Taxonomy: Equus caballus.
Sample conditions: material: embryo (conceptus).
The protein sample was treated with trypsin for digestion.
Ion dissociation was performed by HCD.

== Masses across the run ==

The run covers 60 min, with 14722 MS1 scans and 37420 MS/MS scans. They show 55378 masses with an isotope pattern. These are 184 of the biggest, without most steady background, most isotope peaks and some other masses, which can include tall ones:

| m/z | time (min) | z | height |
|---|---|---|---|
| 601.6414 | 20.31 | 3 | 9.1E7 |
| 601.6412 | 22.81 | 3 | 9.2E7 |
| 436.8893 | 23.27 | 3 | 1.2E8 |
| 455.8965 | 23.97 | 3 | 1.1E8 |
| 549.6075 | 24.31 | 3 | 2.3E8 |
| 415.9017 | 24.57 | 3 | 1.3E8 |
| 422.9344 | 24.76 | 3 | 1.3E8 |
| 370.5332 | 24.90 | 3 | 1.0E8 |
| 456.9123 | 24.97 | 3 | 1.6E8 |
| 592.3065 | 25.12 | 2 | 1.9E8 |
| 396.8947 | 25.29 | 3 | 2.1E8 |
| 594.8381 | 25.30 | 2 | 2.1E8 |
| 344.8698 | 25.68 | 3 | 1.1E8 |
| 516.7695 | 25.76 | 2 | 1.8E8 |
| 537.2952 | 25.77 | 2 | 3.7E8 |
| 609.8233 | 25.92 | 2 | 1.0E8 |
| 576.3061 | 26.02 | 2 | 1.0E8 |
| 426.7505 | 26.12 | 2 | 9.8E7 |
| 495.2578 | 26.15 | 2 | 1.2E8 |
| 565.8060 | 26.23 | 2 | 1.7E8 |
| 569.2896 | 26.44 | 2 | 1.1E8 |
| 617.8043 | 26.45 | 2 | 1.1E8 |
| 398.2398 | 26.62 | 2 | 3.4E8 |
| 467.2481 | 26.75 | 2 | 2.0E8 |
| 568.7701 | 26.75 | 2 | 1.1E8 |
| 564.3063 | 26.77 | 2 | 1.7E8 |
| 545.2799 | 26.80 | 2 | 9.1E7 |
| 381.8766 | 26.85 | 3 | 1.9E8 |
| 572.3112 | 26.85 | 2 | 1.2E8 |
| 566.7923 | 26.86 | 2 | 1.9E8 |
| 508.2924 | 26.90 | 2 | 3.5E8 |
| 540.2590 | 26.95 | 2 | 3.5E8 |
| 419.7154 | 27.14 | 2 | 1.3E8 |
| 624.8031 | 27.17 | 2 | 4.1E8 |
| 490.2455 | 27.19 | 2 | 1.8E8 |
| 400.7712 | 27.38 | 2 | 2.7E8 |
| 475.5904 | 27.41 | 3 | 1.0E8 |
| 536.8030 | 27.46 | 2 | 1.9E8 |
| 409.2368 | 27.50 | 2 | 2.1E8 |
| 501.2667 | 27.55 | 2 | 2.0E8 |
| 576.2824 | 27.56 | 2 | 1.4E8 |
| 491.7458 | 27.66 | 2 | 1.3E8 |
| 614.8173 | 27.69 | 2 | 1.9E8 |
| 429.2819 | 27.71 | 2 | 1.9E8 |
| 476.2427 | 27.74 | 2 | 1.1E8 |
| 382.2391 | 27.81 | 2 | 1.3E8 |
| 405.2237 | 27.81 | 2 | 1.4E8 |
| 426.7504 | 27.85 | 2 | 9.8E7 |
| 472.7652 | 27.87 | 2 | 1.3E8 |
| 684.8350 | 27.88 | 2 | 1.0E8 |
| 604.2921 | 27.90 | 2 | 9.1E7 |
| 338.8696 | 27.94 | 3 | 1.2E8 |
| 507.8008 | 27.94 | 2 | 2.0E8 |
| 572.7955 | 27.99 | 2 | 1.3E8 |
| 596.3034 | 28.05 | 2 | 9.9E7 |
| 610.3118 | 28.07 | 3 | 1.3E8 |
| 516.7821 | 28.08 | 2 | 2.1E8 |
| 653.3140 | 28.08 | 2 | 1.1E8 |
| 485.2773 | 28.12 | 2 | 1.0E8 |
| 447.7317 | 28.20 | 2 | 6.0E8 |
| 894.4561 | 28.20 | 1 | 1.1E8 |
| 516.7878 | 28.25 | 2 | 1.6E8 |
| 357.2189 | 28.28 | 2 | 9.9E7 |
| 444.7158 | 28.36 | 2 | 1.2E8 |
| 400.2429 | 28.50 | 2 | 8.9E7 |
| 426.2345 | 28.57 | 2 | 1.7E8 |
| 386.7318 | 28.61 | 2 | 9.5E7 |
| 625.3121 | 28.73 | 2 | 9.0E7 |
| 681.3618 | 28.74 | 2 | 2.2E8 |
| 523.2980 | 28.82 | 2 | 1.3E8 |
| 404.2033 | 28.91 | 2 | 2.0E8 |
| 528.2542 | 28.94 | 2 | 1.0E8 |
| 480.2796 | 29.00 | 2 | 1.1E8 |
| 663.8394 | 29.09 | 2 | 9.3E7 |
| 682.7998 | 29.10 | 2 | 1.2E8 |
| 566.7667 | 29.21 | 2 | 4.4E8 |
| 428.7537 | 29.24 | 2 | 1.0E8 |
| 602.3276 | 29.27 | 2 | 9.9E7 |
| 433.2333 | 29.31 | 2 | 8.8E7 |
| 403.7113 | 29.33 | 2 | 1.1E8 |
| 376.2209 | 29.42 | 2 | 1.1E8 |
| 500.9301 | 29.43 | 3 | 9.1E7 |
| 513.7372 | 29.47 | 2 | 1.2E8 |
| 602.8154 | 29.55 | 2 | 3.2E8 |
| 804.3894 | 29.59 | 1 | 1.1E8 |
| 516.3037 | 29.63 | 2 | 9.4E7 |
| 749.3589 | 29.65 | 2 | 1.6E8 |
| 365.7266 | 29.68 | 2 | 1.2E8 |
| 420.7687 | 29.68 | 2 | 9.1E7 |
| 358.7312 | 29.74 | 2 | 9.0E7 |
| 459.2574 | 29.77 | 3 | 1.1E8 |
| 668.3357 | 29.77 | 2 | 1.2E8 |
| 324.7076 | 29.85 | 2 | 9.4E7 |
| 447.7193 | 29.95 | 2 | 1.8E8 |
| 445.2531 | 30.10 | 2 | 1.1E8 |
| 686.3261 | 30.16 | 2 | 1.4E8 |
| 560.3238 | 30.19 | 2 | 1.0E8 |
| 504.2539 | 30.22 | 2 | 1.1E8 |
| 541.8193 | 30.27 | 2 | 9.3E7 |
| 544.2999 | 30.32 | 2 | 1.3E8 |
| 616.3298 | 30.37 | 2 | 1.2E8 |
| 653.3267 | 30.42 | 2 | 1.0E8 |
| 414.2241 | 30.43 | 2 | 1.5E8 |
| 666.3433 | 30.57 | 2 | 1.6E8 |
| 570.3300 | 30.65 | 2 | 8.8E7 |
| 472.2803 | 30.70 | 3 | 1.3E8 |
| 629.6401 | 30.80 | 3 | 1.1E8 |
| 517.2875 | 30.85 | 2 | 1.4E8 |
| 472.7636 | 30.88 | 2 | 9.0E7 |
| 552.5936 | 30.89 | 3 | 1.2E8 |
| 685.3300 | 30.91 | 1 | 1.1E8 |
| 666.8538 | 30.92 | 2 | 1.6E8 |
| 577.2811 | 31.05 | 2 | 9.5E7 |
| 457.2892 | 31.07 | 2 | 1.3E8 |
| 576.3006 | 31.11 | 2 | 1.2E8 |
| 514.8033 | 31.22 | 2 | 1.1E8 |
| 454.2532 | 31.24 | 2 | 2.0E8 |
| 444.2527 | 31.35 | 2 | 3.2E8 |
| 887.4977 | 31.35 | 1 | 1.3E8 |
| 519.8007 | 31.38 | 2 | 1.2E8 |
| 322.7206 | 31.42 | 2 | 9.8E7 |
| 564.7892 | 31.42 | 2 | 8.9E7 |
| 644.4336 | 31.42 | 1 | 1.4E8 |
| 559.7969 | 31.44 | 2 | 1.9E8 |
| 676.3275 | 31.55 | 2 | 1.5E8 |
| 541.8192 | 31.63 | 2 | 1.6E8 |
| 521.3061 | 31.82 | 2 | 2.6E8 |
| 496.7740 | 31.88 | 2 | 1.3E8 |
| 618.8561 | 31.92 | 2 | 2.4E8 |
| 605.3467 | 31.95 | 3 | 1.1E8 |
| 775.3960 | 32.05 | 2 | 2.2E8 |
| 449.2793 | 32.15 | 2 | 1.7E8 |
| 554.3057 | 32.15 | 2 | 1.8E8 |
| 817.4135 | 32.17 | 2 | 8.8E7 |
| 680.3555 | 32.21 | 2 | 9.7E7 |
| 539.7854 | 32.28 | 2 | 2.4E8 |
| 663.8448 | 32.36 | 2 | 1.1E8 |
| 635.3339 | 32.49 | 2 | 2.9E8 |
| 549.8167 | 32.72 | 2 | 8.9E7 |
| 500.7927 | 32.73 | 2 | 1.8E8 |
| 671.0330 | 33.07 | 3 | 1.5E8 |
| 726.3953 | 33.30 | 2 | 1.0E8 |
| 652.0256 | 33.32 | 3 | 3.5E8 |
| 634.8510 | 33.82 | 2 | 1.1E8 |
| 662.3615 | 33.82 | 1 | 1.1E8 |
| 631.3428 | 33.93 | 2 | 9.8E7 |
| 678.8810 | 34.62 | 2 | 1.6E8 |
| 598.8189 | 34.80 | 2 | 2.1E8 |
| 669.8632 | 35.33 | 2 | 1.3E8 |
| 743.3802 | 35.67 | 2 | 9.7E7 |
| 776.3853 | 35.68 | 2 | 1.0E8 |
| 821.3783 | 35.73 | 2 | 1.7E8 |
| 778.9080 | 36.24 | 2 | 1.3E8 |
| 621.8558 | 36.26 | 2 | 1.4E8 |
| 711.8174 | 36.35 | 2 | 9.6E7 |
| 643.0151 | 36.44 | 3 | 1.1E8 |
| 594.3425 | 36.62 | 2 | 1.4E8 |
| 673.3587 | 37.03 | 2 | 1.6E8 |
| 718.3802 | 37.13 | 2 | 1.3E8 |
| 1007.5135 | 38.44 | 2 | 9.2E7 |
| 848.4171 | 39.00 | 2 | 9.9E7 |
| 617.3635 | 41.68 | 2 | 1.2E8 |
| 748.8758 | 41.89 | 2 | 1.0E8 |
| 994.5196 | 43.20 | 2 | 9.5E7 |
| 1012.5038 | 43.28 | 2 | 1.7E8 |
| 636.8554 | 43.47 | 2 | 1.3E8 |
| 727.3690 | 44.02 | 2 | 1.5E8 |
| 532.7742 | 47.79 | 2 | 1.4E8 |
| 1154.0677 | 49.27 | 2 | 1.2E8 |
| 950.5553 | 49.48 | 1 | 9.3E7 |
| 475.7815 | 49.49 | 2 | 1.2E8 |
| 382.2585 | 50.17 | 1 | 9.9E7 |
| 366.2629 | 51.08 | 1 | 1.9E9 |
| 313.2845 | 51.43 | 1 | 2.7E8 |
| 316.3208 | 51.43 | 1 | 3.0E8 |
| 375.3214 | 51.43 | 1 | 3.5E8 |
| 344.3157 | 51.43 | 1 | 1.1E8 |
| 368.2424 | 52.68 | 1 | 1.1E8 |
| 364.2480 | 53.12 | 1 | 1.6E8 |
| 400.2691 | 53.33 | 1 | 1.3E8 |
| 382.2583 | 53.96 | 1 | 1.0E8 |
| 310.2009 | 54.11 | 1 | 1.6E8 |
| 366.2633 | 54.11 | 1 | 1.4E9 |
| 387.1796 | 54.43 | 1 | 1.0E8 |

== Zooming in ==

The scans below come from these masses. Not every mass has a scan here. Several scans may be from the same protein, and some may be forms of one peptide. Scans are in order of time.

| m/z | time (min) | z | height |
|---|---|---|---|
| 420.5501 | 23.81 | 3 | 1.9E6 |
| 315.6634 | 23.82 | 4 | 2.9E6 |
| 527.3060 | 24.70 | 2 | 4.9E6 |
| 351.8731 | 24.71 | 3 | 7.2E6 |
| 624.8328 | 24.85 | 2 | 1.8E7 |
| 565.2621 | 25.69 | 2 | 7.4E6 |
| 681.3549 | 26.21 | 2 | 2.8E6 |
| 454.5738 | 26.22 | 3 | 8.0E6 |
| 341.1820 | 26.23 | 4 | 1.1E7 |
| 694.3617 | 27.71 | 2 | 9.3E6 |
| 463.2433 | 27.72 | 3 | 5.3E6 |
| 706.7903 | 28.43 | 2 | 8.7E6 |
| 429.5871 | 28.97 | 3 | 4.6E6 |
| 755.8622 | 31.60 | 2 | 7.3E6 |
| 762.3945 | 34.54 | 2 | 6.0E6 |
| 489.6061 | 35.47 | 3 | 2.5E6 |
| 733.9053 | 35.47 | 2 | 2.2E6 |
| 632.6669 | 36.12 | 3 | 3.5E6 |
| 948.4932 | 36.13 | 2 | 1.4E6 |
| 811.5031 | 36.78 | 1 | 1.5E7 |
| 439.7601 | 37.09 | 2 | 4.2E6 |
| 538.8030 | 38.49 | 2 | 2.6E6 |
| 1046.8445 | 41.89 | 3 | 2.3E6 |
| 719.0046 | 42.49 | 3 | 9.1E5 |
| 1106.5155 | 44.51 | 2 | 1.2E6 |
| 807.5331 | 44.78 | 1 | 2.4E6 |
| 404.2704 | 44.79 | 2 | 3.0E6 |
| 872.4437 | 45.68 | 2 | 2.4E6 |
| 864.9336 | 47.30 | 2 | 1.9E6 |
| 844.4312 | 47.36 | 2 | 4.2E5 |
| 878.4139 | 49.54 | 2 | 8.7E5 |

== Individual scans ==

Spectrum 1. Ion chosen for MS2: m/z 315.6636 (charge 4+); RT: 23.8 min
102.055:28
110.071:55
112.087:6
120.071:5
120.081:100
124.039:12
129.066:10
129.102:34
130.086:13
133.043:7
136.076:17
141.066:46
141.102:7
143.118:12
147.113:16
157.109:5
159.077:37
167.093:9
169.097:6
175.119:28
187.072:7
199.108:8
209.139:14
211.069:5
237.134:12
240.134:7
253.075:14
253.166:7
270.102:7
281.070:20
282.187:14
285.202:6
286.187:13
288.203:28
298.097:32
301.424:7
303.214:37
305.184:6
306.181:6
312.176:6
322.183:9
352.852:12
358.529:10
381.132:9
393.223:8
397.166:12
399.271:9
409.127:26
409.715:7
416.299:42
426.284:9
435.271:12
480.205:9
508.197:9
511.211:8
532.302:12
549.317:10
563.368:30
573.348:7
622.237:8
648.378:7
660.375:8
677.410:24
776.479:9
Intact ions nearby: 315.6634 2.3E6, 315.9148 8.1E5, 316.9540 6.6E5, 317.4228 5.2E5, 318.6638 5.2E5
What each peak is: 147.113 (y1 +K); 303.214 (y2 +R); 416.299 (y3 +I); 563.368 (y4 +F); 282.187 (y4 2+); 677.410 (y5 +N); 776.479 (y6 +V); 305.184 (y7 3+ +H); 358.529 (y8 3+ +C[Carbamidomethyl]); 187.072 (b2 +GE); 129.102 (y1-H2O); 130.086 (y1-NH3); 285.202 (y2-H2O); 286.187 (y2-NH3); 399.271 (y3-NH3); 159.077 (a2); 209.139 (internal HV-CO); 237.134 (internal HV); 270.102 (internal C[Carbamidomethyl]H-CO); 298.097 (internal C[Carbamidomethyl]H); 397.166 (internal C[Carbamidomethyl]HV); 511.211 (internal C[Carbamidomethyl]HVN); 102.055 (imm E); 110.071 (imm H); 112.087 (imm R-NH3); 120.081 (imm F); 133.043 (imm C(cam))
Suggested sequence: GEC[Carbamidomethyl]HVNFIRK
Match probability: 0.99

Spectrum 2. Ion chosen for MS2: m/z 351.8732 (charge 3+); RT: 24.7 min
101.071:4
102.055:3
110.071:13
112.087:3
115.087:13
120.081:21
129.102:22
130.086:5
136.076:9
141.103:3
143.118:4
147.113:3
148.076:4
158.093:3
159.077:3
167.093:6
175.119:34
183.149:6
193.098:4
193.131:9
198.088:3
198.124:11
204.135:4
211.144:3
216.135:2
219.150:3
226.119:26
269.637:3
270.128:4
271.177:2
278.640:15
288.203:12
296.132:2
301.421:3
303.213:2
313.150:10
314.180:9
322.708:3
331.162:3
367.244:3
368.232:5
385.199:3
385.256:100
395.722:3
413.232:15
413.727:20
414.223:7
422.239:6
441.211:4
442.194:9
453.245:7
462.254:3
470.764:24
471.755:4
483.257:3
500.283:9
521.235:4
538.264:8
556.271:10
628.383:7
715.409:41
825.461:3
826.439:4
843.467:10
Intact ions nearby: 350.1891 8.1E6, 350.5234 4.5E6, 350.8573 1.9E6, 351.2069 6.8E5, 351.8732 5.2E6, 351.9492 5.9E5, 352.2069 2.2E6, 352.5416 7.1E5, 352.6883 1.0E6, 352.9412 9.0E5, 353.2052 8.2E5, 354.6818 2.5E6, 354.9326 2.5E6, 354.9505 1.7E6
What each peak is: 175.119 (y1 +R); 288.203 (y2 +L); 385.256 (y3 +P); 193.131 (y3 2+); 500.283 (y4 +D); 628.383 (y5 +K); 715.409 (y6 +S); 843.467 (y7 +Q); 422.239 (y7 2+); 470.764 (y8 2+ +P); 314.180 (y8 3+); 211.144 (b2 +LP); 158.093 (y1-NH3); 271.177 (y2-NH3); 367.244 (y3-H2O); 368.232 (y3-NH3); 483.257 (y4-NH3); 825.461 (y7-H2O); 826.439 (y7-NH3); 413.232 (y7-H2O 2+); 413.727 (y7-NH3 2+); 462.254 (y8-NH3 2+); 183.149 (a2); 198.124 (internal PQ-CO); 216.135 (internal SK); 226.119 (internal PQ); 313.150 (internal PQS); 331.162 (internal SKD); 556.271 (internal PQSKD); 101.071 (imm Q); 112.087 (imm R-NH3)
Suggested sequence: LPQSKDPLR
Match probability: 0.99

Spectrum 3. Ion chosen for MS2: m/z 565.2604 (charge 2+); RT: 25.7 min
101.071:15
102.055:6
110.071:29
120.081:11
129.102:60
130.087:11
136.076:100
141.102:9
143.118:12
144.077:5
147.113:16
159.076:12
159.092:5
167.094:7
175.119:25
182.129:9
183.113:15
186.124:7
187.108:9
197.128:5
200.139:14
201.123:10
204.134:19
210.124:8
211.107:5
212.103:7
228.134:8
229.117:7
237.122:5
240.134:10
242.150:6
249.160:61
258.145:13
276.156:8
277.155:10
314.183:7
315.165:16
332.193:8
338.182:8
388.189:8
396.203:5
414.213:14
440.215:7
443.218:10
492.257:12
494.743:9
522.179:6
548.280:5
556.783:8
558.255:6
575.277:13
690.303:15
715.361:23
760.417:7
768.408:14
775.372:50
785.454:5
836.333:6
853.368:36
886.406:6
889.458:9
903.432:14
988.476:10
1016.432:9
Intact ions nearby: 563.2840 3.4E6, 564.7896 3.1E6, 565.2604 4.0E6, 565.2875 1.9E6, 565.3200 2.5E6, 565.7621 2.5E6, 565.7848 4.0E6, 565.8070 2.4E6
What each peak is: 204.134 (y1 +K[Carbamidomethyl]); 332.193 (y2 +Q); 575.277 (y4 +NE); 690.303 (y5 +D); 853.368 (y6 +Y); 1016.432 (y7 +Y); 277.155 (b2 +LY); 440.215 (b3 +Y); 186.124 (y1-H2O); 187.108 (y1-NH3); 314.183 (y2-H2O); 315.165 (y2-NH3); 558.255 (y4-NH3); 836.333 (y6-NH3); 249.160 (a2); 522.179 (internal YDNE); 101.071 (imm Q); 102.055 (imm E); 136.076 (imm Y)
Suggested sequence: LYYDNEQK[Carbamidomethyl]
Match probability: 0.40
Lower-ranked matches: LYYDNE[Carbamidomethyl]QK 0.05

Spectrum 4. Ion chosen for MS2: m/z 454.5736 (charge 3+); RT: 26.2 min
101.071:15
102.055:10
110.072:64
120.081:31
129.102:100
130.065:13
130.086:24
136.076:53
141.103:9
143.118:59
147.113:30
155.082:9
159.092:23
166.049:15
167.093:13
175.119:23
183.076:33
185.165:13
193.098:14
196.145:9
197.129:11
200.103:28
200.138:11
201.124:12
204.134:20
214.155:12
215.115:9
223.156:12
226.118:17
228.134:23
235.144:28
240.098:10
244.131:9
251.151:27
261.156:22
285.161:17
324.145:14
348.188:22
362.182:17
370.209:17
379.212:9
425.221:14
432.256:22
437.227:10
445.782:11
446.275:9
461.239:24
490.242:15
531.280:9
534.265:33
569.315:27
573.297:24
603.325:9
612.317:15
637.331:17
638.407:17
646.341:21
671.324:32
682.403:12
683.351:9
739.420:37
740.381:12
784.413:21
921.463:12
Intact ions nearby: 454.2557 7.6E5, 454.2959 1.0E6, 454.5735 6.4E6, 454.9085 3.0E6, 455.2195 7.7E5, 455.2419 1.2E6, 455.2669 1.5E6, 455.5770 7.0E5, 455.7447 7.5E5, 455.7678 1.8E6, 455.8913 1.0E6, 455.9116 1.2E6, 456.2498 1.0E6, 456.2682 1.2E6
What each peak is: 147.113 (y1 +K); 261.156 (y2 +N); 348.188 (y3 +S); 534.265 (y4 +W); 671.324 (y5 +H); 784.413 (y6 +L); 921.463 (y7 +H); 461.239 (y7 2+); 200.103 (b2 +AQ); 129.102 (y1-H2O); 130.086 (y1-NH3); 244.131 (y2-NH3); 573.297 (y9-NH3 2+); 637.331 (y10-NH3 2+); 183.076 (b2-NH3); 370.209 (internal QQL); 379.212 (internal QLH); 437.227 (internal LHW); 101.071 (imm Q); 110.072 (imm H); 159.092 (imm W)
Suggested sequence: AQQLHLHWSNK
Match probability: 0.99

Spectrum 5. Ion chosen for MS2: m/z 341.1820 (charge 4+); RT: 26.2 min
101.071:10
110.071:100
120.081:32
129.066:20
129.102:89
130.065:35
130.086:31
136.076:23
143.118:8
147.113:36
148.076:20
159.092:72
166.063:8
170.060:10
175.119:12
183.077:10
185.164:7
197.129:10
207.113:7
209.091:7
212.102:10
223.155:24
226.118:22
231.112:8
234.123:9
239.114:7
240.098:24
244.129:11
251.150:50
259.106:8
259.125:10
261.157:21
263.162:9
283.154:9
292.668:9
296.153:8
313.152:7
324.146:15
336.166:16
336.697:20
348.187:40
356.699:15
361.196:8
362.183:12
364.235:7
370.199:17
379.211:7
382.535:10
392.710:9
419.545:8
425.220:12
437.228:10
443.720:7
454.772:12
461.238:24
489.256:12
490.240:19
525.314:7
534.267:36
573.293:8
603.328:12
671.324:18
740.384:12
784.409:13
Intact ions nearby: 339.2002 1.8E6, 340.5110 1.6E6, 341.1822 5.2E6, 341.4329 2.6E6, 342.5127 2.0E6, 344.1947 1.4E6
The same neutral mass as scan 4, at another charge and at about the same time. The peaks in common include scan 4's y1, y2, y3, y4, y5, y6 and y7 2+.
What each peak is: 147.113 (y1 +K); 261.157 (y2 +N); 348.187 (y3 +S); 534.267 (y4 +W); 671.324 (y5 +H); 336.166 (y5 2+); 784.409 (y6 +L); 392.710 (y6 2+); 461.238 (y7 2+ +H); 129.102 (y1-H2O); 130.086 (y1-NH3); 244.129 (y2-NH3); 259.125 (y4-NH3 2+); 573.293 (y9-NH3 2+); 183.077 (b2-NH3); 364.235 (internal LHL); 379.211 (internal QLH); 437.228 (internal LHW); 101.071 (imm Q); 110.071 (imm H); 159.092 (imm W)
Suggested sequence: AQQLHLHWSNK
Match probability: 0.99

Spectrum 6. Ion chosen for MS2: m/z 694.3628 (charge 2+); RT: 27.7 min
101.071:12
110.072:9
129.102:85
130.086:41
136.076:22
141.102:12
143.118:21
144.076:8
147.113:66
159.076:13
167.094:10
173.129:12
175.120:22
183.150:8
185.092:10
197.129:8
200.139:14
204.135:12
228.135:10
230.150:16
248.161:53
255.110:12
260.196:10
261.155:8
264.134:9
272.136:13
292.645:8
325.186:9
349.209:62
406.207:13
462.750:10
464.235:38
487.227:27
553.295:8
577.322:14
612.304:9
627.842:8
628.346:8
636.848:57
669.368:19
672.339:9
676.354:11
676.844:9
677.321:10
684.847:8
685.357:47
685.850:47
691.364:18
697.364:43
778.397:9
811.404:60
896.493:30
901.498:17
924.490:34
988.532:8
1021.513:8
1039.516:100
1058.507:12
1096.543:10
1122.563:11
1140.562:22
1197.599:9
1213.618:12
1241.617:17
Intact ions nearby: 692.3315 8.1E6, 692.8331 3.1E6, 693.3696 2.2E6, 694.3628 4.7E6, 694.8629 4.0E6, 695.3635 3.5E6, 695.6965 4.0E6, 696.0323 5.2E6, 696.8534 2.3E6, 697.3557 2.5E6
What each peak is: 147.113 (y1 +K); 248.161 (y2 +T); 349.209 (y3 +T); 464.235 (y4 +D); 577.322 (y5 +I); 691.364 (y6 +N); 901.498 (y8 +PI); 988.532 (y9 +S); 636.848 (y11 2+ +RQ); 272.136 (b2 +DR); 487.227 (b4 +QS); 697.364 (b6 +PI); 811.404 (b7 +N); 406.207 (b7 2+); 924.490 (b8 +I); 462.750 (b8 2+); 1039.516 (b9 +D); 1140.562 (b10 +T); 1241.617 (b11 +T); 129.102 (y1-H2O); 130.086 (y1-NH3); 230.150 (y2-H2O); 627.842 (y11-H2O 2+); 255.110 (b2-NH3); 1021.513 (b9-H2O); 1122.563 (b10-H2O); 612.304 (b11-H2O 2+); 669.368 (a6); 896.493 (a8); 1213.618 (a11); 685.357 (precursor-H2O 2+); 685.850 (precursor-NH3 2+); 185.092 (internal SP); 200.139 (internal IN-CO); 228.135 (internal IN); 325.186 (internal PIN); 553.295 (internal PINID); 101.071 (imm Q); 628.346 (y11-H2O 2+ 13C)
Suggested sequence: DRQSPINIDTTK
Match probability: 0.99

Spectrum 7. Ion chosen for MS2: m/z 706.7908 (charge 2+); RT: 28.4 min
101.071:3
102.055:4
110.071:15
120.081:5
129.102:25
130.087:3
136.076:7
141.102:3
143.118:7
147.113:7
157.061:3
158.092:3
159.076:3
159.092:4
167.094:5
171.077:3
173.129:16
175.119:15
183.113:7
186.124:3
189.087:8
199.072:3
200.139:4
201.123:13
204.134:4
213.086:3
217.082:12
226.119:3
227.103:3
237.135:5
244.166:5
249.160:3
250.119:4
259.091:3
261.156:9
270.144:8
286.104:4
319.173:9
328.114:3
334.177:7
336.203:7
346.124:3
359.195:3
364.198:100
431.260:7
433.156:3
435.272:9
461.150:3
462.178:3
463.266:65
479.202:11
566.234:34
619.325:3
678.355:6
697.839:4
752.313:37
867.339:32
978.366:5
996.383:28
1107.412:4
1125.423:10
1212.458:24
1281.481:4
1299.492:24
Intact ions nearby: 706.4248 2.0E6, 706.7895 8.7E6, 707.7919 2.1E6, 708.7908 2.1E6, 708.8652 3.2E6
What each peak is: 175.119 (y1 +R); 319.173 (y3 +GS); 479.202 (y4 +C[Carbamidomethyl]); 566.234 (y5 +S); 752.313 (y6 +W); 867.339 (y7 +D); 996.383 (y8 +E); 1125.423 (y9 +E); 1212.458 (y10 +S); 1299.492 (y11 +S); 201.123 (b2 +IS); 158.092 (y1-NH3); 462.178 (y4-NH3); 978.366 (y8-H2O); 1107.412 (y9-H2O); 1281.481 (y11-H2O); 183.113 (b2-H2O); 270.144 (b3-H2O); 173.129 (a2); 189.087 (internal SE-CO); 199.072 (internal SE-H2O); 217.082 (internal SE); 259.091 (internal EE); 328.114 (internal SEE-H2O); 346.124 (internal SEE); 433.156 (internal SSEE); 461.150 (internal SEED); 102.055 (imm E); 159.092 (imm W)
Suggested sequence: ISSEEDWSC[Carbamidomethyl]GSR
Match probability: 0.99

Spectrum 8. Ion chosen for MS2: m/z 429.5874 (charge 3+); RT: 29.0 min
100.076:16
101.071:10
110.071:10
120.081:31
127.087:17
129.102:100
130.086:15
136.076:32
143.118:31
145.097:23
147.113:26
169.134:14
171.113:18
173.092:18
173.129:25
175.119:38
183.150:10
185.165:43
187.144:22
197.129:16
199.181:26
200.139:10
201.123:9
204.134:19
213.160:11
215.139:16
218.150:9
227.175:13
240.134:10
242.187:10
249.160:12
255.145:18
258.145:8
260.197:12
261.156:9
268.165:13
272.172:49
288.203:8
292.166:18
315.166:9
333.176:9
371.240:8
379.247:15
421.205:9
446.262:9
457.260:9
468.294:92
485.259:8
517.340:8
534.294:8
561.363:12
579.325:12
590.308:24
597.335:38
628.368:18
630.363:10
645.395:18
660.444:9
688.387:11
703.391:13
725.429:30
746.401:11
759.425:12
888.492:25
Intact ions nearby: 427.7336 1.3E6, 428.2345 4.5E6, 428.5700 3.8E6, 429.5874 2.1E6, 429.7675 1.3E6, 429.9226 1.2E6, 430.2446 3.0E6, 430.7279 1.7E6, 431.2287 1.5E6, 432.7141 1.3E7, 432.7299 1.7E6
What each peak is: 175.119 (y1 +R); 272.172 (y2 +P); 371.240 (y3 +V); 468.294 (y4 +P); 597.335 (y5 +E); 725.429 (y6 +K); 888.492 (y7 +Y); 173.092 (b2 +AT); 255.145 (y2-NH3); 579.325 (y5-H2O); 268.165 (b3-H2O); 145.097 (a2); 421.205 (internal YKE); 534.294 (internal LYKE); 136.076 (imm Y)
Suggested sequence: ATLLYKEPVPR
Match probability: 0.99

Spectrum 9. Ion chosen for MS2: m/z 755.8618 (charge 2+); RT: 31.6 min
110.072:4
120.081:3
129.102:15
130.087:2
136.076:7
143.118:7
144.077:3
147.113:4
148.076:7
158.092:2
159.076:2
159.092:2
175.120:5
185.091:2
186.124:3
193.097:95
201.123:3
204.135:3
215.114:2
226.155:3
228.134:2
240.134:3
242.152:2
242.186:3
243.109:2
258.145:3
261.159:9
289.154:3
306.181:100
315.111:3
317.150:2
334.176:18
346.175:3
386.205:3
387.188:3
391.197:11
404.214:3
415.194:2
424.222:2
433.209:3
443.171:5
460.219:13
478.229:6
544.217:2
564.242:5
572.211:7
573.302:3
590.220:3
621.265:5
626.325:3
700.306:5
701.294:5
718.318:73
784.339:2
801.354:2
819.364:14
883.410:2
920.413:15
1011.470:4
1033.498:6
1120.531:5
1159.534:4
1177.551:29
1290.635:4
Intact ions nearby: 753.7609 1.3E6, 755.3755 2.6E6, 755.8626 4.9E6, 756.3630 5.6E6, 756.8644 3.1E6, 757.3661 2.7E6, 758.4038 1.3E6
What each peak is: 147.113 (y1 +K); 404.214 (y3 +QE); 564.242 (y4 +C[Carbamidomethyl]); 621.265 (y5 +G); 718.318 (y6 +P); 819.364 (y7 +T); 920.413 (y8 +T); 1033.498 (y9 +L); 1120.531 (y10 +S); 1177.551 (y11 +G); 1290.635 (y12 +L); 334.176 (b2 +[Carbamidomethyl]-YL); 391.197 (b3 +G); 478.229 (b4 +S); 129.102 (y1-H2O); 130.087 (y1-NH3); 258.145 (y2-H2O); 386.205 (y3-H2O); 387.188 (y3-NH3); 700.306 (y6-H2O); 701.294 (y6-NH3); 801.354 (y7-H2O); 1159.534 (y11-H2O); 460.219 (b4-H2O); 573.302 (b5-H2O); 193.097 (a1); 306.181 (a2); 201.123 (internal SL); 315.111 (internal PGC[Carbamidomethyl]); 443.171 (internal PGC[Carbamidomethyl]Q); 572.211 (internal PGC[Carbamidomethyl]QE); 136.076 (imm Y)
Suggested sequence: [Carbamidomethyl]-YLGSLTTPGC[Carbamidomethyl]QEK
Match probability: 0.85

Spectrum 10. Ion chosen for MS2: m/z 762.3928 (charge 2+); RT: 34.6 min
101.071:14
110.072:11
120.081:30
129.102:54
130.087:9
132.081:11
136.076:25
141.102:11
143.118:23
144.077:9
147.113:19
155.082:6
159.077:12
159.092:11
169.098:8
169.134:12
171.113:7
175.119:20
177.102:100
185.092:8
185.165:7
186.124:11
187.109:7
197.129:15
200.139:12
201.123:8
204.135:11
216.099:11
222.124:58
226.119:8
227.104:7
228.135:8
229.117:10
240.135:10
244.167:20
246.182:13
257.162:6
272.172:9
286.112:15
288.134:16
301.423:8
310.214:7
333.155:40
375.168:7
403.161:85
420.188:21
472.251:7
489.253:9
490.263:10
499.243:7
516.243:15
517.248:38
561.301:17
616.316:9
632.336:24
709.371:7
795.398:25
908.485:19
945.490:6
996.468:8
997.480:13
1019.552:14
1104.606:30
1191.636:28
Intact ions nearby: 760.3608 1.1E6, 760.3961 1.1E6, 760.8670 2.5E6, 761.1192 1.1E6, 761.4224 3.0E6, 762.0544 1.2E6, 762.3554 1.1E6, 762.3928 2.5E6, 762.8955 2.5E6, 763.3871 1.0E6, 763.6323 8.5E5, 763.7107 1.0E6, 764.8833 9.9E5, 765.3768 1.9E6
What each peak is: 147.113 (y1 +K); 490.263 (y4 +QQS); 561.301 (y5 +A); 632.336 (y6 +A); 795.398 (y7 +Y); 908.485 (y8 +L); 1104.606 (y10 +PV); 1191.636 (y11 +S); 333.155 (b2 +[Carbamidomethyl]-FQ); 420.188 (b3 +S); 616.316 (b5 +PV); 129.102 (y1-H2O); 130.087 (y1-NH3); 472.251 (y4-H2O); 403.161 (b3-NH3); 945.490 (b8-H2O); 177.102 (a1); 169.134 (internal PV-CO); 185.092 (internal SP); 197.129 (internal PV); 216.099 (internal QS); 310.214 (internal PVL); 101.071 (imm Q); 120.081 (imm F); 136.076 (imm Y)
Suggested sequence: [Carbamidomethyl]-FQSPVLYAAQQSK
Match probability: 0.75

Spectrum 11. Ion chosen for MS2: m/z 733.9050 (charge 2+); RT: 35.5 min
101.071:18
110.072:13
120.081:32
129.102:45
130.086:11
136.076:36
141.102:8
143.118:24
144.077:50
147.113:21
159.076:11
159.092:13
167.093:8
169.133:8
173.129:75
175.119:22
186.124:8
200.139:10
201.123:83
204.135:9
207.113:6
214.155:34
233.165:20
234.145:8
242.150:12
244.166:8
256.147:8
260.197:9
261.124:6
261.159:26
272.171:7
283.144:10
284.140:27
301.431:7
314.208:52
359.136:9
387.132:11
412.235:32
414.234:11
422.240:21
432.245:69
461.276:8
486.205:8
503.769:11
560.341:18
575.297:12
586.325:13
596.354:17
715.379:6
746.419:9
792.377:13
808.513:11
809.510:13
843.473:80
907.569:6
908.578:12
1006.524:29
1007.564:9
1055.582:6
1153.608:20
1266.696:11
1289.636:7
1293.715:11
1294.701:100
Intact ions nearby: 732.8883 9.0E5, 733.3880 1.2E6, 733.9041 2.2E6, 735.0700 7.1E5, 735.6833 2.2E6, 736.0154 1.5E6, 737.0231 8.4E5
What each peak is: 147.113 (y1 +K); 234.145 (y2 +S); 432.245 (y4 +PT); 560.341 (y5 +K); 746.419 (y6 +W); 843.473 (y7 +P); 422.240 (y7 2+); 503.769 (y8 2+ +Y); 1153.608 (y9 +F); 1266.696 (y10 +L); 201.123 (b2 +TV); 314.208 (b3 +L); 461.276 (b4 +F); 129.102 (y1-H2O); 130.086 (y1-NH3); 414.234 (y4-H2O); 173.129 (a2); 233.165 (internal LF-CO); 261.124 (internal YP); 261.159 (internal LF); 284.140 (internal PW); 412.235 (internal PWK); 575.297 (internal YPWK); 120.081 (imm F); 136.076 (imm Y); 159.092 (imm W)
Suggested sequence: TVLFYPWKPTSK
Match probability: 0.99

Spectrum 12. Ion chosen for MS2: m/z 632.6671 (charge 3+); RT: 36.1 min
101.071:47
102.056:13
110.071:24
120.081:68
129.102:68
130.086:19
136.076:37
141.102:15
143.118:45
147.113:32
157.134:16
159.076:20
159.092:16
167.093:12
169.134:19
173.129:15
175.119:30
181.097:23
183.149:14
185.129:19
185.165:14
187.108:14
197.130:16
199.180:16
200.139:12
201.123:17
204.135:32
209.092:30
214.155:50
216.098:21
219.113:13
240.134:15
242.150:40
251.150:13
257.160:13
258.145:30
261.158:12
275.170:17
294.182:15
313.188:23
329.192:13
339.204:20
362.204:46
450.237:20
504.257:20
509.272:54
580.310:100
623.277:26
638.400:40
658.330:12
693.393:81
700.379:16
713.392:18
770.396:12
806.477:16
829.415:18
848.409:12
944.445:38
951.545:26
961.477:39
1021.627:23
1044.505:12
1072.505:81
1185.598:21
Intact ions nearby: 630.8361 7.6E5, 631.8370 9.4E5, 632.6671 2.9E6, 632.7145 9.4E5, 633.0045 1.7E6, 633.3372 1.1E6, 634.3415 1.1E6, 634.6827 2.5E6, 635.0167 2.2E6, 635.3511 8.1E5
What each peak is: 147.113 (y1 +K); 275.170 (y2 +Q); 362.204 (y3 +S); 509.272 (y4 +F); 580.310 (y5 +A); 693.393 (y6 +L); 806.477 (y7 +I); 658.330 (y11 2+); 129.102 (y1-H2O); 130.086 (y1-NH3); 257.160 (y2-H2O); 258.145 (y2-NH3); 770.396 (y13-NH3 2+); 209.092 (b2-H2O); 450.237 (b4-H2O); 700.379 (b6-H2O); 829.415 (b7-H2O); 944.445 (b8-H2O); 1072.505 (b9-H2O); 1185.598 (b10-H2O); 102.056 (a1); 157.134 (internal LA-CO); 185.129 (internal LA); 214.155 (internal IQ-CO); 216.098 (internal SQ); 219.113 (internal AF); 242.150 (internal IQ); 251.150 (internal LH); 339.204 (internal PIQ); 101.071 (imm Q); 110.071 (imm H); 120.081 (imm F)
Suggested sequence: EPIQLHEDQILAFSQK
Match probability: 0.99

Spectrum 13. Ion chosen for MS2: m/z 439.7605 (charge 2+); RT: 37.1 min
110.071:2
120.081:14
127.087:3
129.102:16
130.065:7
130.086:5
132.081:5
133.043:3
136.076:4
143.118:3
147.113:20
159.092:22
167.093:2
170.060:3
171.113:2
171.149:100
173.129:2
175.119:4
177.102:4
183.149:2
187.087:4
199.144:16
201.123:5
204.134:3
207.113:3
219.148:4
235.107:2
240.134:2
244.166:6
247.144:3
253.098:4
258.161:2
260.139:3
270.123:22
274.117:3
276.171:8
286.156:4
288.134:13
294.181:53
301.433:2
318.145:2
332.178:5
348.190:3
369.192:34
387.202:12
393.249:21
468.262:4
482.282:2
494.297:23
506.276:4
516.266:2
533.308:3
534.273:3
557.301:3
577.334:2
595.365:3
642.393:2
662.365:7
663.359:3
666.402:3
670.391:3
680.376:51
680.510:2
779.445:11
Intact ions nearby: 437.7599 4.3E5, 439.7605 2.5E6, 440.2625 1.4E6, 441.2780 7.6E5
What each peak is: 147.113 (y1 +K); 294.181 (y2 +F); 393.249 (y3 +V); 494.297 (y4 +T); 680.376 (y5 +W); 779.445 (y6 +V); 199.144 (b2 +VV); 129.102 (y1-H2O); 130.086 (y1-NH3); 276.171 (y2-H2O); 662.365 (y5-H2O); 332.178 (y5-NH3 2+); 468.262 (b4-H2O); 171.149 (a2); 173.129 (internal TV-CO); 201.123 (internal TV); 219.148 (internal VF-CO); 247.144 (internal VF); 258.161 (internal VW-CO); 260.139 (internal WT-CO); 270.123 (internal WT-H2O); 286.156 (internal VW); 288.134 (internal WT); 348.190 (internal TVF); 369.192 (internal VWT-H2O); 387.202 (internal VWT); 534.273 (internal WTVF); 120.081 (imm F); 159.092 (imm W)
Suggested sequence: VVWTVFK
Match probability: 0.99

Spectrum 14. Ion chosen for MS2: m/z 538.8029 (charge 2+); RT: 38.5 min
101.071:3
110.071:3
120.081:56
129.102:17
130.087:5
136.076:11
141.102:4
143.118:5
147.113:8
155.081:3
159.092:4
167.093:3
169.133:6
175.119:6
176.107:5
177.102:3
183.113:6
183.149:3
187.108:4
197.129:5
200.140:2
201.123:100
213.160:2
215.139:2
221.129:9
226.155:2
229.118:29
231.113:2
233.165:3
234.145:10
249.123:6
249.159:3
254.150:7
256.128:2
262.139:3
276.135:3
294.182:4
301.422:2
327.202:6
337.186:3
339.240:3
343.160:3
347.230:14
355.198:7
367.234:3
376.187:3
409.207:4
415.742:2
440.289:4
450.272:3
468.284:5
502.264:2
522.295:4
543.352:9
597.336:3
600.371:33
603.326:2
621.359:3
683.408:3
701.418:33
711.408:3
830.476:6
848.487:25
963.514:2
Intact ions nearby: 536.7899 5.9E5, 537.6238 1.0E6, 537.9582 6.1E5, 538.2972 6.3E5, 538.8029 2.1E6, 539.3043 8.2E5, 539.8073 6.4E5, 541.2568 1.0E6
What each peak is: 147.113 (y1 +K); 234.145 (y2 +S); 347.230 (y3 +L); 543.352 (y5 +PV); 600.371 (y6 +G); 701.418 (y7 +T); 848.487 (y8 +F); 229.118 (b2 +DL); 376.187 (b3 +F); 129.102 (y1-H2O); 130.087 (y1-NH3); 683.408 (y7-H2O); 830.476 (y8-H2O); 415.742 (y8-H2O 2+); 201.123 (a2); 155.081 (internal GP); 169.133 (internal PV-CO); 197.129 (internal PV); 213.160 (internal VL); 221.129 (internal FT-CO); 231.113 (internal FT-H2O); 249.123 (internal FT); 254.150 (internal GPV); 256.128 (internal TGP); 355.198 (internal TGPV); 367.234 (internal GPVL); 120.081 (imm F)
Suggested sequence: DLFTGPVLSK
Match probability: 0.99

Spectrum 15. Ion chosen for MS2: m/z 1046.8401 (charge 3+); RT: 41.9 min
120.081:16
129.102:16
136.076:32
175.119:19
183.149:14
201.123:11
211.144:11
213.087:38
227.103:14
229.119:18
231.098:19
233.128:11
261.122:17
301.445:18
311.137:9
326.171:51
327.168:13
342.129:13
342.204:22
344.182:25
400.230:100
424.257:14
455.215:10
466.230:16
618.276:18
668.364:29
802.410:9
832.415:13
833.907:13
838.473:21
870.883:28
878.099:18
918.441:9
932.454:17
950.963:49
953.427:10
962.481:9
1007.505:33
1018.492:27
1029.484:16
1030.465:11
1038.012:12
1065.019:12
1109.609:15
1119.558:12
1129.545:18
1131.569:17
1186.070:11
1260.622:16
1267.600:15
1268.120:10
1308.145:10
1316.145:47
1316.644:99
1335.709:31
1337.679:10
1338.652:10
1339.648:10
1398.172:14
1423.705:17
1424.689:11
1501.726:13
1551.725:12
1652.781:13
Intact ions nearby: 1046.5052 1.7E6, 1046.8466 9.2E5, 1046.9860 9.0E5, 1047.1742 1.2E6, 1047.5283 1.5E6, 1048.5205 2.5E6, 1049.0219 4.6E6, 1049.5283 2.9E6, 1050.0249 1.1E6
What each peak is: 175.119 (y1 +R); 400.230 (y3 +PQ); 833.907 (y13 2+); 950.963 (y15 2+ +PH); 1007.505 (y16 2+ +I); 1065.019 (y17 2+ +D); 1129.545 (y18 2+ +E); 1186.070 (y19 2+ +L); 1267.600 (y20 2+ +Y); 1316.145 (y21 2+ +P); 231.098 (b2 +ET); 344.182 (b3 +I); 1423.705 (y11-NH3); 213.087 (b2-H2O); 326.171 (b3-H2O); 1316.644 (b11-H2O); 183.149 (internal IP-CO); 201.123 (internal DI-CO); 211.144 (internal IP); 227.103 (internal PE); 229.119 (internal DI); 233.128 (internal YP-CO); 261.122 (internal YP); 455.215 (internal EDIP); 618.276 (internal PYLED); 136.076 (imm Y)
Suggested sequence: ETIYPYLEDIPHPEVNWIPC[Carbamidomethyl]RDPQR with an M+1 precursor
Match probability: 0.99

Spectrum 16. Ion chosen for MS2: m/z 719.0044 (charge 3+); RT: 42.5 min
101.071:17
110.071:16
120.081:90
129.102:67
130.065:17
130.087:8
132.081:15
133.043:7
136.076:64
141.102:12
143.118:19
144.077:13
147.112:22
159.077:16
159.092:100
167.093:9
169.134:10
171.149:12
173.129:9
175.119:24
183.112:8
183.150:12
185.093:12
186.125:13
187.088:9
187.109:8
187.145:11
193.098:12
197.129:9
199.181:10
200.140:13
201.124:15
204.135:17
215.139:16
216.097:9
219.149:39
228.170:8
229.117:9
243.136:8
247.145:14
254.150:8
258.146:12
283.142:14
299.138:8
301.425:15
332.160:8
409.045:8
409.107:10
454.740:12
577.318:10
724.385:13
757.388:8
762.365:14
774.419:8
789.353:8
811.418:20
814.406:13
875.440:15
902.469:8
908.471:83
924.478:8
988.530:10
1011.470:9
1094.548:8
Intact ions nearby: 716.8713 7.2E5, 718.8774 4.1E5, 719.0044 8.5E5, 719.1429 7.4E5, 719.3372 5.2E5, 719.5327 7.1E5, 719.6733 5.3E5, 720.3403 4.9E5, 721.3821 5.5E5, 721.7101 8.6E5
What each peak is: 147.112 (y1 +K); 577.318 (y5); 724.385 (y6 +F); 811.418 (y7 +S); 908.471 (y8 +P); 454.740 (y8 2+); 1094.548 (y9 +W); 247.145 (b2 +FV); 129.102 (y1-H2O); 130.087 (y1-NH3); 258.146 (y2-H2O); 219.149 (a2); 185.093 (internal PS); 187.109 (internal VS); 187.145 (internal TL-CO); 197.129 (internal TL-H2O); 215.139 (internal TL); 216.097 (internal QS); 332.160 (internal PSF); 101.071 (imm Q); 120.081 (imm F); 136.076 (imm Y); 159.092 (imm W)
Suggested sequence: FVSEYGYQSWPSFSTLEK
Match probability: 0.90

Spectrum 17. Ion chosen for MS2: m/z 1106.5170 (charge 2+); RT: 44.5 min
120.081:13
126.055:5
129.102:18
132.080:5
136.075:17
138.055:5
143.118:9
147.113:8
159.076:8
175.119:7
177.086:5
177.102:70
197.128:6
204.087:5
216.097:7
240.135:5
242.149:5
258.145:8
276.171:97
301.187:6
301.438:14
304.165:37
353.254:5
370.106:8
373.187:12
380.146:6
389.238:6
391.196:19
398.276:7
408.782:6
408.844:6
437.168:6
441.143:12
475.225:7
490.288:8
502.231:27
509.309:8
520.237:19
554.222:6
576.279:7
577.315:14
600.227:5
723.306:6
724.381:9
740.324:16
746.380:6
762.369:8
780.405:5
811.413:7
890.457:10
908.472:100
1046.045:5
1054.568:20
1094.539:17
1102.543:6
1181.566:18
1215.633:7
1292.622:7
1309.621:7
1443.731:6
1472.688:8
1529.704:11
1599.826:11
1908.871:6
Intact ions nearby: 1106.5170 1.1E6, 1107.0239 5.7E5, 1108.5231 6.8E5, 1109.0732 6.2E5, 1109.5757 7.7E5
Against scan 16, the neutral mass is about 57.03 Da heavier. The peaks in common include scan 16's y1, y5, y6, y7, y8 and y9. Shifted by that mass: that scan's b2 to 304.165.
What each peak is: 147.113 (y1 +K); 389.238 (y3 +LE); 490.288 (y4 +T); 577.315 (y5 +S); 724.381 (y6 +F); 811.413 (y7 +S); 908.472 (y8 +P); 1094.539 (y9 +W); 1181.566 (y10 +S); 1309.621 (y11 +Q); 1472.688 (y12 +Y); 1529.704 (y13 +G); 1908.871 (y16 +SEY); 304.165 (b2 +[Carbamidomethyl]-FV); 391.196 (b3 +S); 520.237 (b4 +E); 740.324 (b6 +YG); 129.102 (y1-H2O); 258.145 (y2-H2O); 890.457 (y8-H2O); 1292.622 (y11-NH3); 373.187 (b3-H2O); 502.231 (b4-H2O); 177.102 (a1); 276.171 (a2); 216.097 (internal QS); 120.081 (imm F); 136.075 (imm Y)
Suggested sequence: [Carbamidomethyl]-FVSEYGYQSWPSFSTLEK
Match probability: 0.70

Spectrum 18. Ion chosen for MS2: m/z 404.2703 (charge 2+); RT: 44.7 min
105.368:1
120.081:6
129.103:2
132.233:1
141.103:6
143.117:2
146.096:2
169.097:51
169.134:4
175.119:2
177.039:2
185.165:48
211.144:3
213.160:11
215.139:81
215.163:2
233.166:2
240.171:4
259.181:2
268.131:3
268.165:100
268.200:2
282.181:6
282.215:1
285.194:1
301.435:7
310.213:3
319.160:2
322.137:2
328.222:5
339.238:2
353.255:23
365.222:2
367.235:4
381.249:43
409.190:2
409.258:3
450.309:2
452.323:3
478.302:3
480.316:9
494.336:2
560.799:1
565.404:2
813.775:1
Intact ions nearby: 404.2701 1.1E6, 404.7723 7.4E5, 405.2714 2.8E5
What each peak is: 215.139 (y2 +PV); 328.222 (y3 +L); 213.160 (b2 +VL); 310.213 (b3 +P); 381.249 (b4 +A); 480.316 (b5 +V); 185.165 (a2); 282.215 (a3); 353.255 (a4); 452.323 (a5); 141.103 (internal PA-CO); 169.097 (internal PA); 211.144 (internal LP); 268.165 (internal PAV); 282.181 (internal LPA); 478.302 (internal PAVLP)
Suggested sequence: VLPAVLPV
Match probability: 0.90

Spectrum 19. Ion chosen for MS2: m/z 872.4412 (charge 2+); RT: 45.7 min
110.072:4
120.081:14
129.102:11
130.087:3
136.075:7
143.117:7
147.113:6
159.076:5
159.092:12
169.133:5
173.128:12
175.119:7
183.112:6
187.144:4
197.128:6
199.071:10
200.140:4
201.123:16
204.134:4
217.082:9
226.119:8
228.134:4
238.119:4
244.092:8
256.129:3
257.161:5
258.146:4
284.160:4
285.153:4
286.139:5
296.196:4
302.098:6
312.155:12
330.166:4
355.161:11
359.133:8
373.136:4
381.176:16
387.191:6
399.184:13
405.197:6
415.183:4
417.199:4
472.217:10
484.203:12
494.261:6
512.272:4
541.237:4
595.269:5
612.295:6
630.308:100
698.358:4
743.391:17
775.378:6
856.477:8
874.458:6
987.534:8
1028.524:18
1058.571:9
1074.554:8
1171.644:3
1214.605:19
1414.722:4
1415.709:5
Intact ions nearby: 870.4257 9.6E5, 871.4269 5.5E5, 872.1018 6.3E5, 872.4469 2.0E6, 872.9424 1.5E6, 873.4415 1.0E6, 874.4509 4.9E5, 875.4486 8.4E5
What each peak is: 147.113 (y1 +K); 405.197 (y3 +EE); 630.308 (y5 +PQ); 743.391 (y6 +L); 856.477 (y7 +L); 1028.524 (y8 +D[Carbamidomethyl]); 1214.605 (y9 +W); 1414.722 (y11 +SL); 217.082 (b2 +ES); 330.166 (b3 +I); 417.199 (b4 +S); 129.102 (y1-H2O); 130.087 (y1-NH3); 258.146 (y2-H2O); 387.191 (y3-H2O); 612.295 (y5-H2O); 199.071 (b2-H2O); 312.155 (b3-H2O); 399.184 (b4-H2O); 512.272 (b5-H2O); 173.128 (internal SI-CO); 183.112 (internal SI-H2O); 201.123 (internal SI); 226.119 (internal PQ); 286.139 (internal D[Carbamidomethyl]L); 355.161 (internal PQE); 359.133 (internal WD[Carbamidomethyl]); 472.217 (internal LWD[Carbamidomethyl]); 484.203 (internal PQEE); 159.092 (imm W)
Suggested sequence: ESISLWD[Carbamidomethyl]LLPQEEK
Match probability: 0.90

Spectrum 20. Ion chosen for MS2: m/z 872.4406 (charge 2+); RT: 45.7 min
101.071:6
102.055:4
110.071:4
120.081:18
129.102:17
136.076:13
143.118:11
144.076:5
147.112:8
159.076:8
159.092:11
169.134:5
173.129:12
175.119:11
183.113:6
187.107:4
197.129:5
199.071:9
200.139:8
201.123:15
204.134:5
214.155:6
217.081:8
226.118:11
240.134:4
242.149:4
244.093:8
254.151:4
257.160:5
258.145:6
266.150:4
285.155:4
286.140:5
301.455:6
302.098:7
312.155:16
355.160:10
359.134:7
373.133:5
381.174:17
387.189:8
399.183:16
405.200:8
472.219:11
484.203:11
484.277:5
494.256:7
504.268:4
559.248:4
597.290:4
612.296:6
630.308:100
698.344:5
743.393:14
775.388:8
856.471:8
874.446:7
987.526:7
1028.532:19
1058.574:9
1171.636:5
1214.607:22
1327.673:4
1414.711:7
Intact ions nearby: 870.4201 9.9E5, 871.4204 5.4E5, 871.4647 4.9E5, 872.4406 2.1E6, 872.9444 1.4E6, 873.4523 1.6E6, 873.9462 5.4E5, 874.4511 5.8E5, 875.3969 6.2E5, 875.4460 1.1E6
Same precursor as scan 19 and at about the same time. The peaks in common include that scan's y1, y3, y5, y6, y7, y8, y9 and y11.
What each peak is: 147.112 (y1 +K); 405.200 (y3 +EE); 630.308 (y5 +PQ); 743.393 (y6 +L); 856.471 (y7 +L); 1028.532 (y8 +D[Carbamidomethyl]); 1214.607 (y9 +W); 1327.673 (y10 +L); 1414.711 (y11 +S); 217.081 (b2 +ES); 129.102 (y1-H2O); 258.145 (y2-H2O); 387.189 (y3-H2O); 612.296 (y5-H2O); 199.071 (b2-H2O); 312.155 (b3-H2O); 399.183 (b4-H2O); 698.344 (b6-H2O); 102.055 (a1); 173.129 (internal SI-CO); 183.113 (internal SI-H2O); 201.123 (internal SI); 226.118 (internal PQ); 286.140 (internal D[Carbamidomethyl]L); 355.160 (internal PQE); 359.134 (internal WD[Carbamidomethyl]); 472.219 (internal LWD[Carbamidomethyl]); 484.203 (internal PQEE); 559.248 (internal SLWD[Carbamidomethyl]); 101.071 (imm Q); 159.092 (imm W)
Suggested sequence: ESISLWD[Carbamidomethyl]LLPQEEK
Match probability: 0.90

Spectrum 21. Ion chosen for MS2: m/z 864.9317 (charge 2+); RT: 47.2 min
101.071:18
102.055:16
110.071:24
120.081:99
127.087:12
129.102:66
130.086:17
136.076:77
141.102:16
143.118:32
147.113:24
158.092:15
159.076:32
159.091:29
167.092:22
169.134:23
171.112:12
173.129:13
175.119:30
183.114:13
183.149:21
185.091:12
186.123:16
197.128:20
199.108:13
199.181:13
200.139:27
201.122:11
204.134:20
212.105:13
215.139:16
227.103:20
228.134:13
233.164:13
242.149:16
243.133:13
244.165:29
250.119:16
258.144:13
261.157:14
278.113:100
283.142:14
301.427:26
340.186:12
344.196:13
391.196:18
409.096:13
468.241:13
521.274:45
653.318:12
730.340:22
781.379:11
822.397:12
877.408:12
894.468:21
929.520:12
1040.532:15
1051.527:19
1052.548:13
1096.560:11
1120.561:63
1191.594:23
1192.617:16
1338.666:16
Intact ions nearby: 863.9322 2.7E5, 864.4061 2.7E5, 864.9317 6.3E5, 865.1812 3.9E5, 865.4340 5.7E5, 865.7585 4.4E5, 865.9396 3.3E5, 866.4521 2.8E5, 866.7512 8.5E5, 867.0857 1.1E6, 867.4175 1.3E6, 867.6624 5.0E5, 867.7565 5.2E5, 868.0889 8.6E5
What each peak is: 147.113 (y1 +K); 244.165 (y2 +P); 653.318 (y5 +FDF); 781.379 (y6 +Q); 894.468 (y7 +I); 1120.561 (y9 +PE); 1191.594 (y10 +A); 1338.666 (y11 +F); 278.113 (b2 +YN); 391.196 (b3 +L); 129.102 (y1-H2O); 130.086 (y1-NH3); 250.119 (a2); 340.186 (internal PEI); 468.241 (internal PEIQ); 730.340 (internal PEIQFD); 101.071 (imm Q); 102.055 (imm E); 120.081 (imm F); 136.076 (imm Y)
Suggested sequence: YNLFAPEIQFDFPK
Match probability: 0.99

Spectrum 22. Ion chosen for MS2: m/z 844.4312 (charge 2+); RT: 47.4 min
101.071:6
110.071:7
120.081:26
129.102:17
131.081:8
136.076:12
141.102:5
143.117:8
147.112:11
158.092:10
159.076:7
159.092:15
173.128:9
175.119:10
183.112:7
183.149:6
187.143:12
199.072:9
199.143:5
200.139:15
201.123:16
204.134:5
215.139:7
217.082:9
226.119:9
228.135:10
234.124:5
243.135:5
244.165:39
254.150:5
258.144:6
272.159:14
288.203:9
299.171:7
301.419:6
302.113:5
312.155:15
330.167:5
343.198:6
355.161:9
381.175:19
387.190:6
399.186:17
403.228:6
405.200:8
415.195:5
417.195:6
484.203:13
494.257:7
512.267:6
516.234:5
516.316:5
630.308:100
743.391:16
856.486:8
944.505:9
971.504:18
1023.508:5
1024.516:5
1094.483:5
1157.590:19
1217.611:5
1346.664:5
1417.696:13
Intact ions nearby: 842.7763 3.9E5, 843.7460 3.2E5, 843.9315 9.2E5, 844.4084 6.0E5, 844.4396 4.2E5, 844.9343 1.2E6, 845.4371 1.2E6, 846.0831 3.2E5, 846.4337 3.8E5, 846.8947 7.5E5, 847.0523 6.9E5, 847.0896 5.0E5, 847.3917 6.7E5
What each peak is: 147.112 (y1 +K); 405.200 (y3 +EE); 630.308 (y5 +PQ); 743.391 (y6 +L); 856.486 (y7 +L); 971.504 (y8 +D); 1157.590 (y9 +W); 217.082 (b2 +ES); 330.167 (b3 +I); 417.195 (b4 +S); 129.102 (y1-H2O); 258.144 (y2-H2O); 387.190 (y3-H2O); 516.234 (y4-NH3); 199.072 (b2-H2O); 312.155 (b3-H2O); 399.186 (b4-H2O); 512.267 (b5-H2O); 355.161 (internal PQE); 415.195 (internal LWD); 484.203 (internal PQEE); 101.071 (imm Q); 159.092 (imm W)
Suggested sequence: ESISLWDLLPQEEK with an M+1 precursor
Match probability: 0.99

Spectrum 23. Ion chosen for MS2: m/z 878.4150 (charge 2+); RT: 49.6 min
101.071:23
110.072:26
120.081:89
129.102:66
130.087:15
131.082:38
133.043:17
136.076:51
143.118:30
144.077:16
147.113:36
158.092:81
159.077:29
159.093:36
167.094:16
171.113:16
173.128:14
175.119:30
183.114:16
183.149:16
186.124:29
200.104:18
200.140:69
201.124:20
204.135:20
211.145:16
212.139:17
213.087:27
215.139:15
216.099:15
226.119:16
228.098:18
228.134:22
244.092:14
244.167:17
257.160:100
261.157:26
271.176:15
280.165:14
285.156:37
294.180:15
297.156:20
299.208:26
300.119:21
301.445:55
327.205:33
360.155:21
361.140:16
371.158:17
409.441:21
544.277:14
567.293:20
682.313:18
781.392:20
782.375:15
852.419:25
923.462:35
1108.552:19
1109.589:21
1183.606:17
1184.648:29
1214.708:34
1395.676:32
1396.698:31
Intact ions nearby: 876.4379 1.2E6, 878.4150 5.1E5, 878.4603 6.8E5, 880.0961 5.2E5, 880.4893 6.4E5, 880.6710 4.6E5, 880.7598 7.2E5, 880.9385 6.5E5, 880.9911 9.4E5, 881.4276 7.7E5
What each peak is: 147.113 (y1 +K); 294.180 (y2 +F); 567.293 (y4 +SW); 682.313 (y5 +D); 781.392 (y6 +V); 852.419 (y7 +A); 923.462 (y8 +A); 1183.606 (y10 +FL); 1395.676 (y12 +PD); 159.077 (b1 +[Carbamidomethyl]-T); 361.140 (b3 +SD); 129.102 (y1-H2O); 130.087 (y1-NH3); 228.098 (b2-H2O); 131.082 (a1); 300.119 (internal SDP); 360.155 (internal PDF); 544.277 (internal PDFLA); 120.081 (imm F); 159.093 (imm W)
Suggested sequence: [Carbamidomethyl]-TSDPDFLAAVDSWFK
Match probability: 0.90

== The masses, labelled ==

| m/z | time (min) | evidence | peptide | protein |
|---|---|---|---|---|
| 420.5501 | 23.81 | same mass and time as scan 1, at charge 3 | GEC[Carbamidomethyl]HVNFIRK | MANBA |
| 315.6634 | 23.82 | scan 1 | GEC[Carbamidomethyl]HVNFIRK | MANBA |
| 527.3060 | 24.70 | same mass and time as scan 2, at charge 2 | LPQSKDPLR | MANBA |
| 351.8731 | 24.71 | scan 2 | LPQSKDPLR | MANBA |
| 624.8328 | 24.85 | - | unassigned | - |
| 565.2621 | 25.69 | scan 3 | LYYDNEQK[Carbamidomethyl] (only a guess) | CA4, if the peptide is right |
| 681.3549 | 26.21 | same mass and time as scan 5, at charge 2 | AQQLHLHWSNK | CA4 |
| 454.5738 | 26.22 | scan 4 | AQQLHLHWSNK | CA4 |
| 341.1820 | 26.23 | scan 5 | AQQLHLHWSNK | CA4 |
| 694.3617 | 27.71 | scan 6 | DRQSPINIDTTK | CA4 |
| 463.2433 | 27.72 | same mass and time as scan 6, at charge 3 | DRQSPINIDTTK | CA4 |
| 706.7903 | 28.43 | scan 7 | ISSEEDWSC[Carbamidomethyl]GSR | MANBA |
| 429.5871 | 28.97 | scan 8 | ATLLYKEPVPR | MANBA |
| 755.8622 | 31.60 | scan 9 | [Carbamidomethyl]-YLGSLTTPGC[Carbamidomethyl]QEK | CA4 |
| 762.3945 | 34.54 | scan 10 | [Carbamidomethyl]-FQSPVLYAAQQSK (uncertain) | MANBA, if the peptide is right |
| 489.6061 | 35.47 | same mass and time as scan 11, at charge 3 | TVLFYPWKPTSK | MANBA |
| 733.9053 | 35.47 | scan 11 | TVLFYPWKPTSK | MANBA |
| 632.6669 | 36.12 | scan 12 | EPIQLHEDQILAFSQK | CA4 |
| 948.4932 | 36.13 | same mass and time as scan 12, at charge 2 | EPIQLHEDQILAFSQK | CA4 |
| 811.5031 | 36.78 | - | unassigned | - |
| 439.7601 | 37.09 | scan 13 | VVWTVFK | CA4 |
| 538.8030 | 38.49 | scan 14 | DLFTGPVLSK | FAH |
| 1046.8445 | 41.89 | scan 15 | ETIYPYLEDIPHPEVNWIPC[Carbamidomethyl]RDPQR with an M+1 precursor | CN hydrolase domain-containing protein (A0A9L0RVT4) |
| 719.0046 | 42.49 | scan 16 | FVSEYGYQSWPSFSTLEK | MANBA |
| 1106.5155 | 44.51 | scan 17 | [Carbamidomethyl]-FVSEYGYQSWPSFSTLEK (uncertain) | MANBA, if the peptide is right |
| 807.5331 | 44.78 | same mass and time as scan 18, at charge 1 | VLPAVLPV | FAH |
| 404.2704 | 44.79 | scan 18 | VLPAVLPV | FAH |
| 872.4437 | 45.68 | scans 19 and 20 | ESISLWD[Carbamidomethyl]LLPQEEK | CA4 |
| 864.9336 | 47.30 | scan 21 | YNLFAPEIQFDFPK | CN hydrolase domain-containing protein (A0A9L0RVT4) |
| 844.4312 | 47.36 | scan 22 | ESISLWDLLPQEEK with an M+1 precursor | CA4 |
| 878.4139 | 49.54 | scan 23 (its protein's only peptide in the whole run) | [Carbamidomethyl]-TSDPDFLAAVDSWFK | GLB1L (rests on one peptide) |

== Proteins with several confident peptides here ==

- Scans 1, 2, 7, 8, 11 and 16: 6 peptides of Beta-mannosidase (MANBA, A0A9L0TSA5). These scans cover residues 174-183, 555-584, 609-617, 750-760 and 856-867 of its 883 residues. Scans 10 and 17 may belong here too.
- Scans 4, 5, 6, 9, 12, 13, 19, 20 and 22: 6 peptides of Carbonic anhydrase 4 (CA4, A0A3Q2I8M1). These scans cover residues 67-78, 129-139, 217-230 and 237-272 of its 329 residues. Scan 3 may belong here too.
- Scans 14 and 18: 2 peptides of Fumarylacetoacetase (FAH, A0A9L0TTK0). These scans cover residues 48-57 and 412-419 of its 419 residues.
- Scans 15 and 21: 2 peptides of CN hydrolase domain-containing protein (A0A9L0RVT4). These scans cover residues 91-115 and 180-193 of its 499 residues.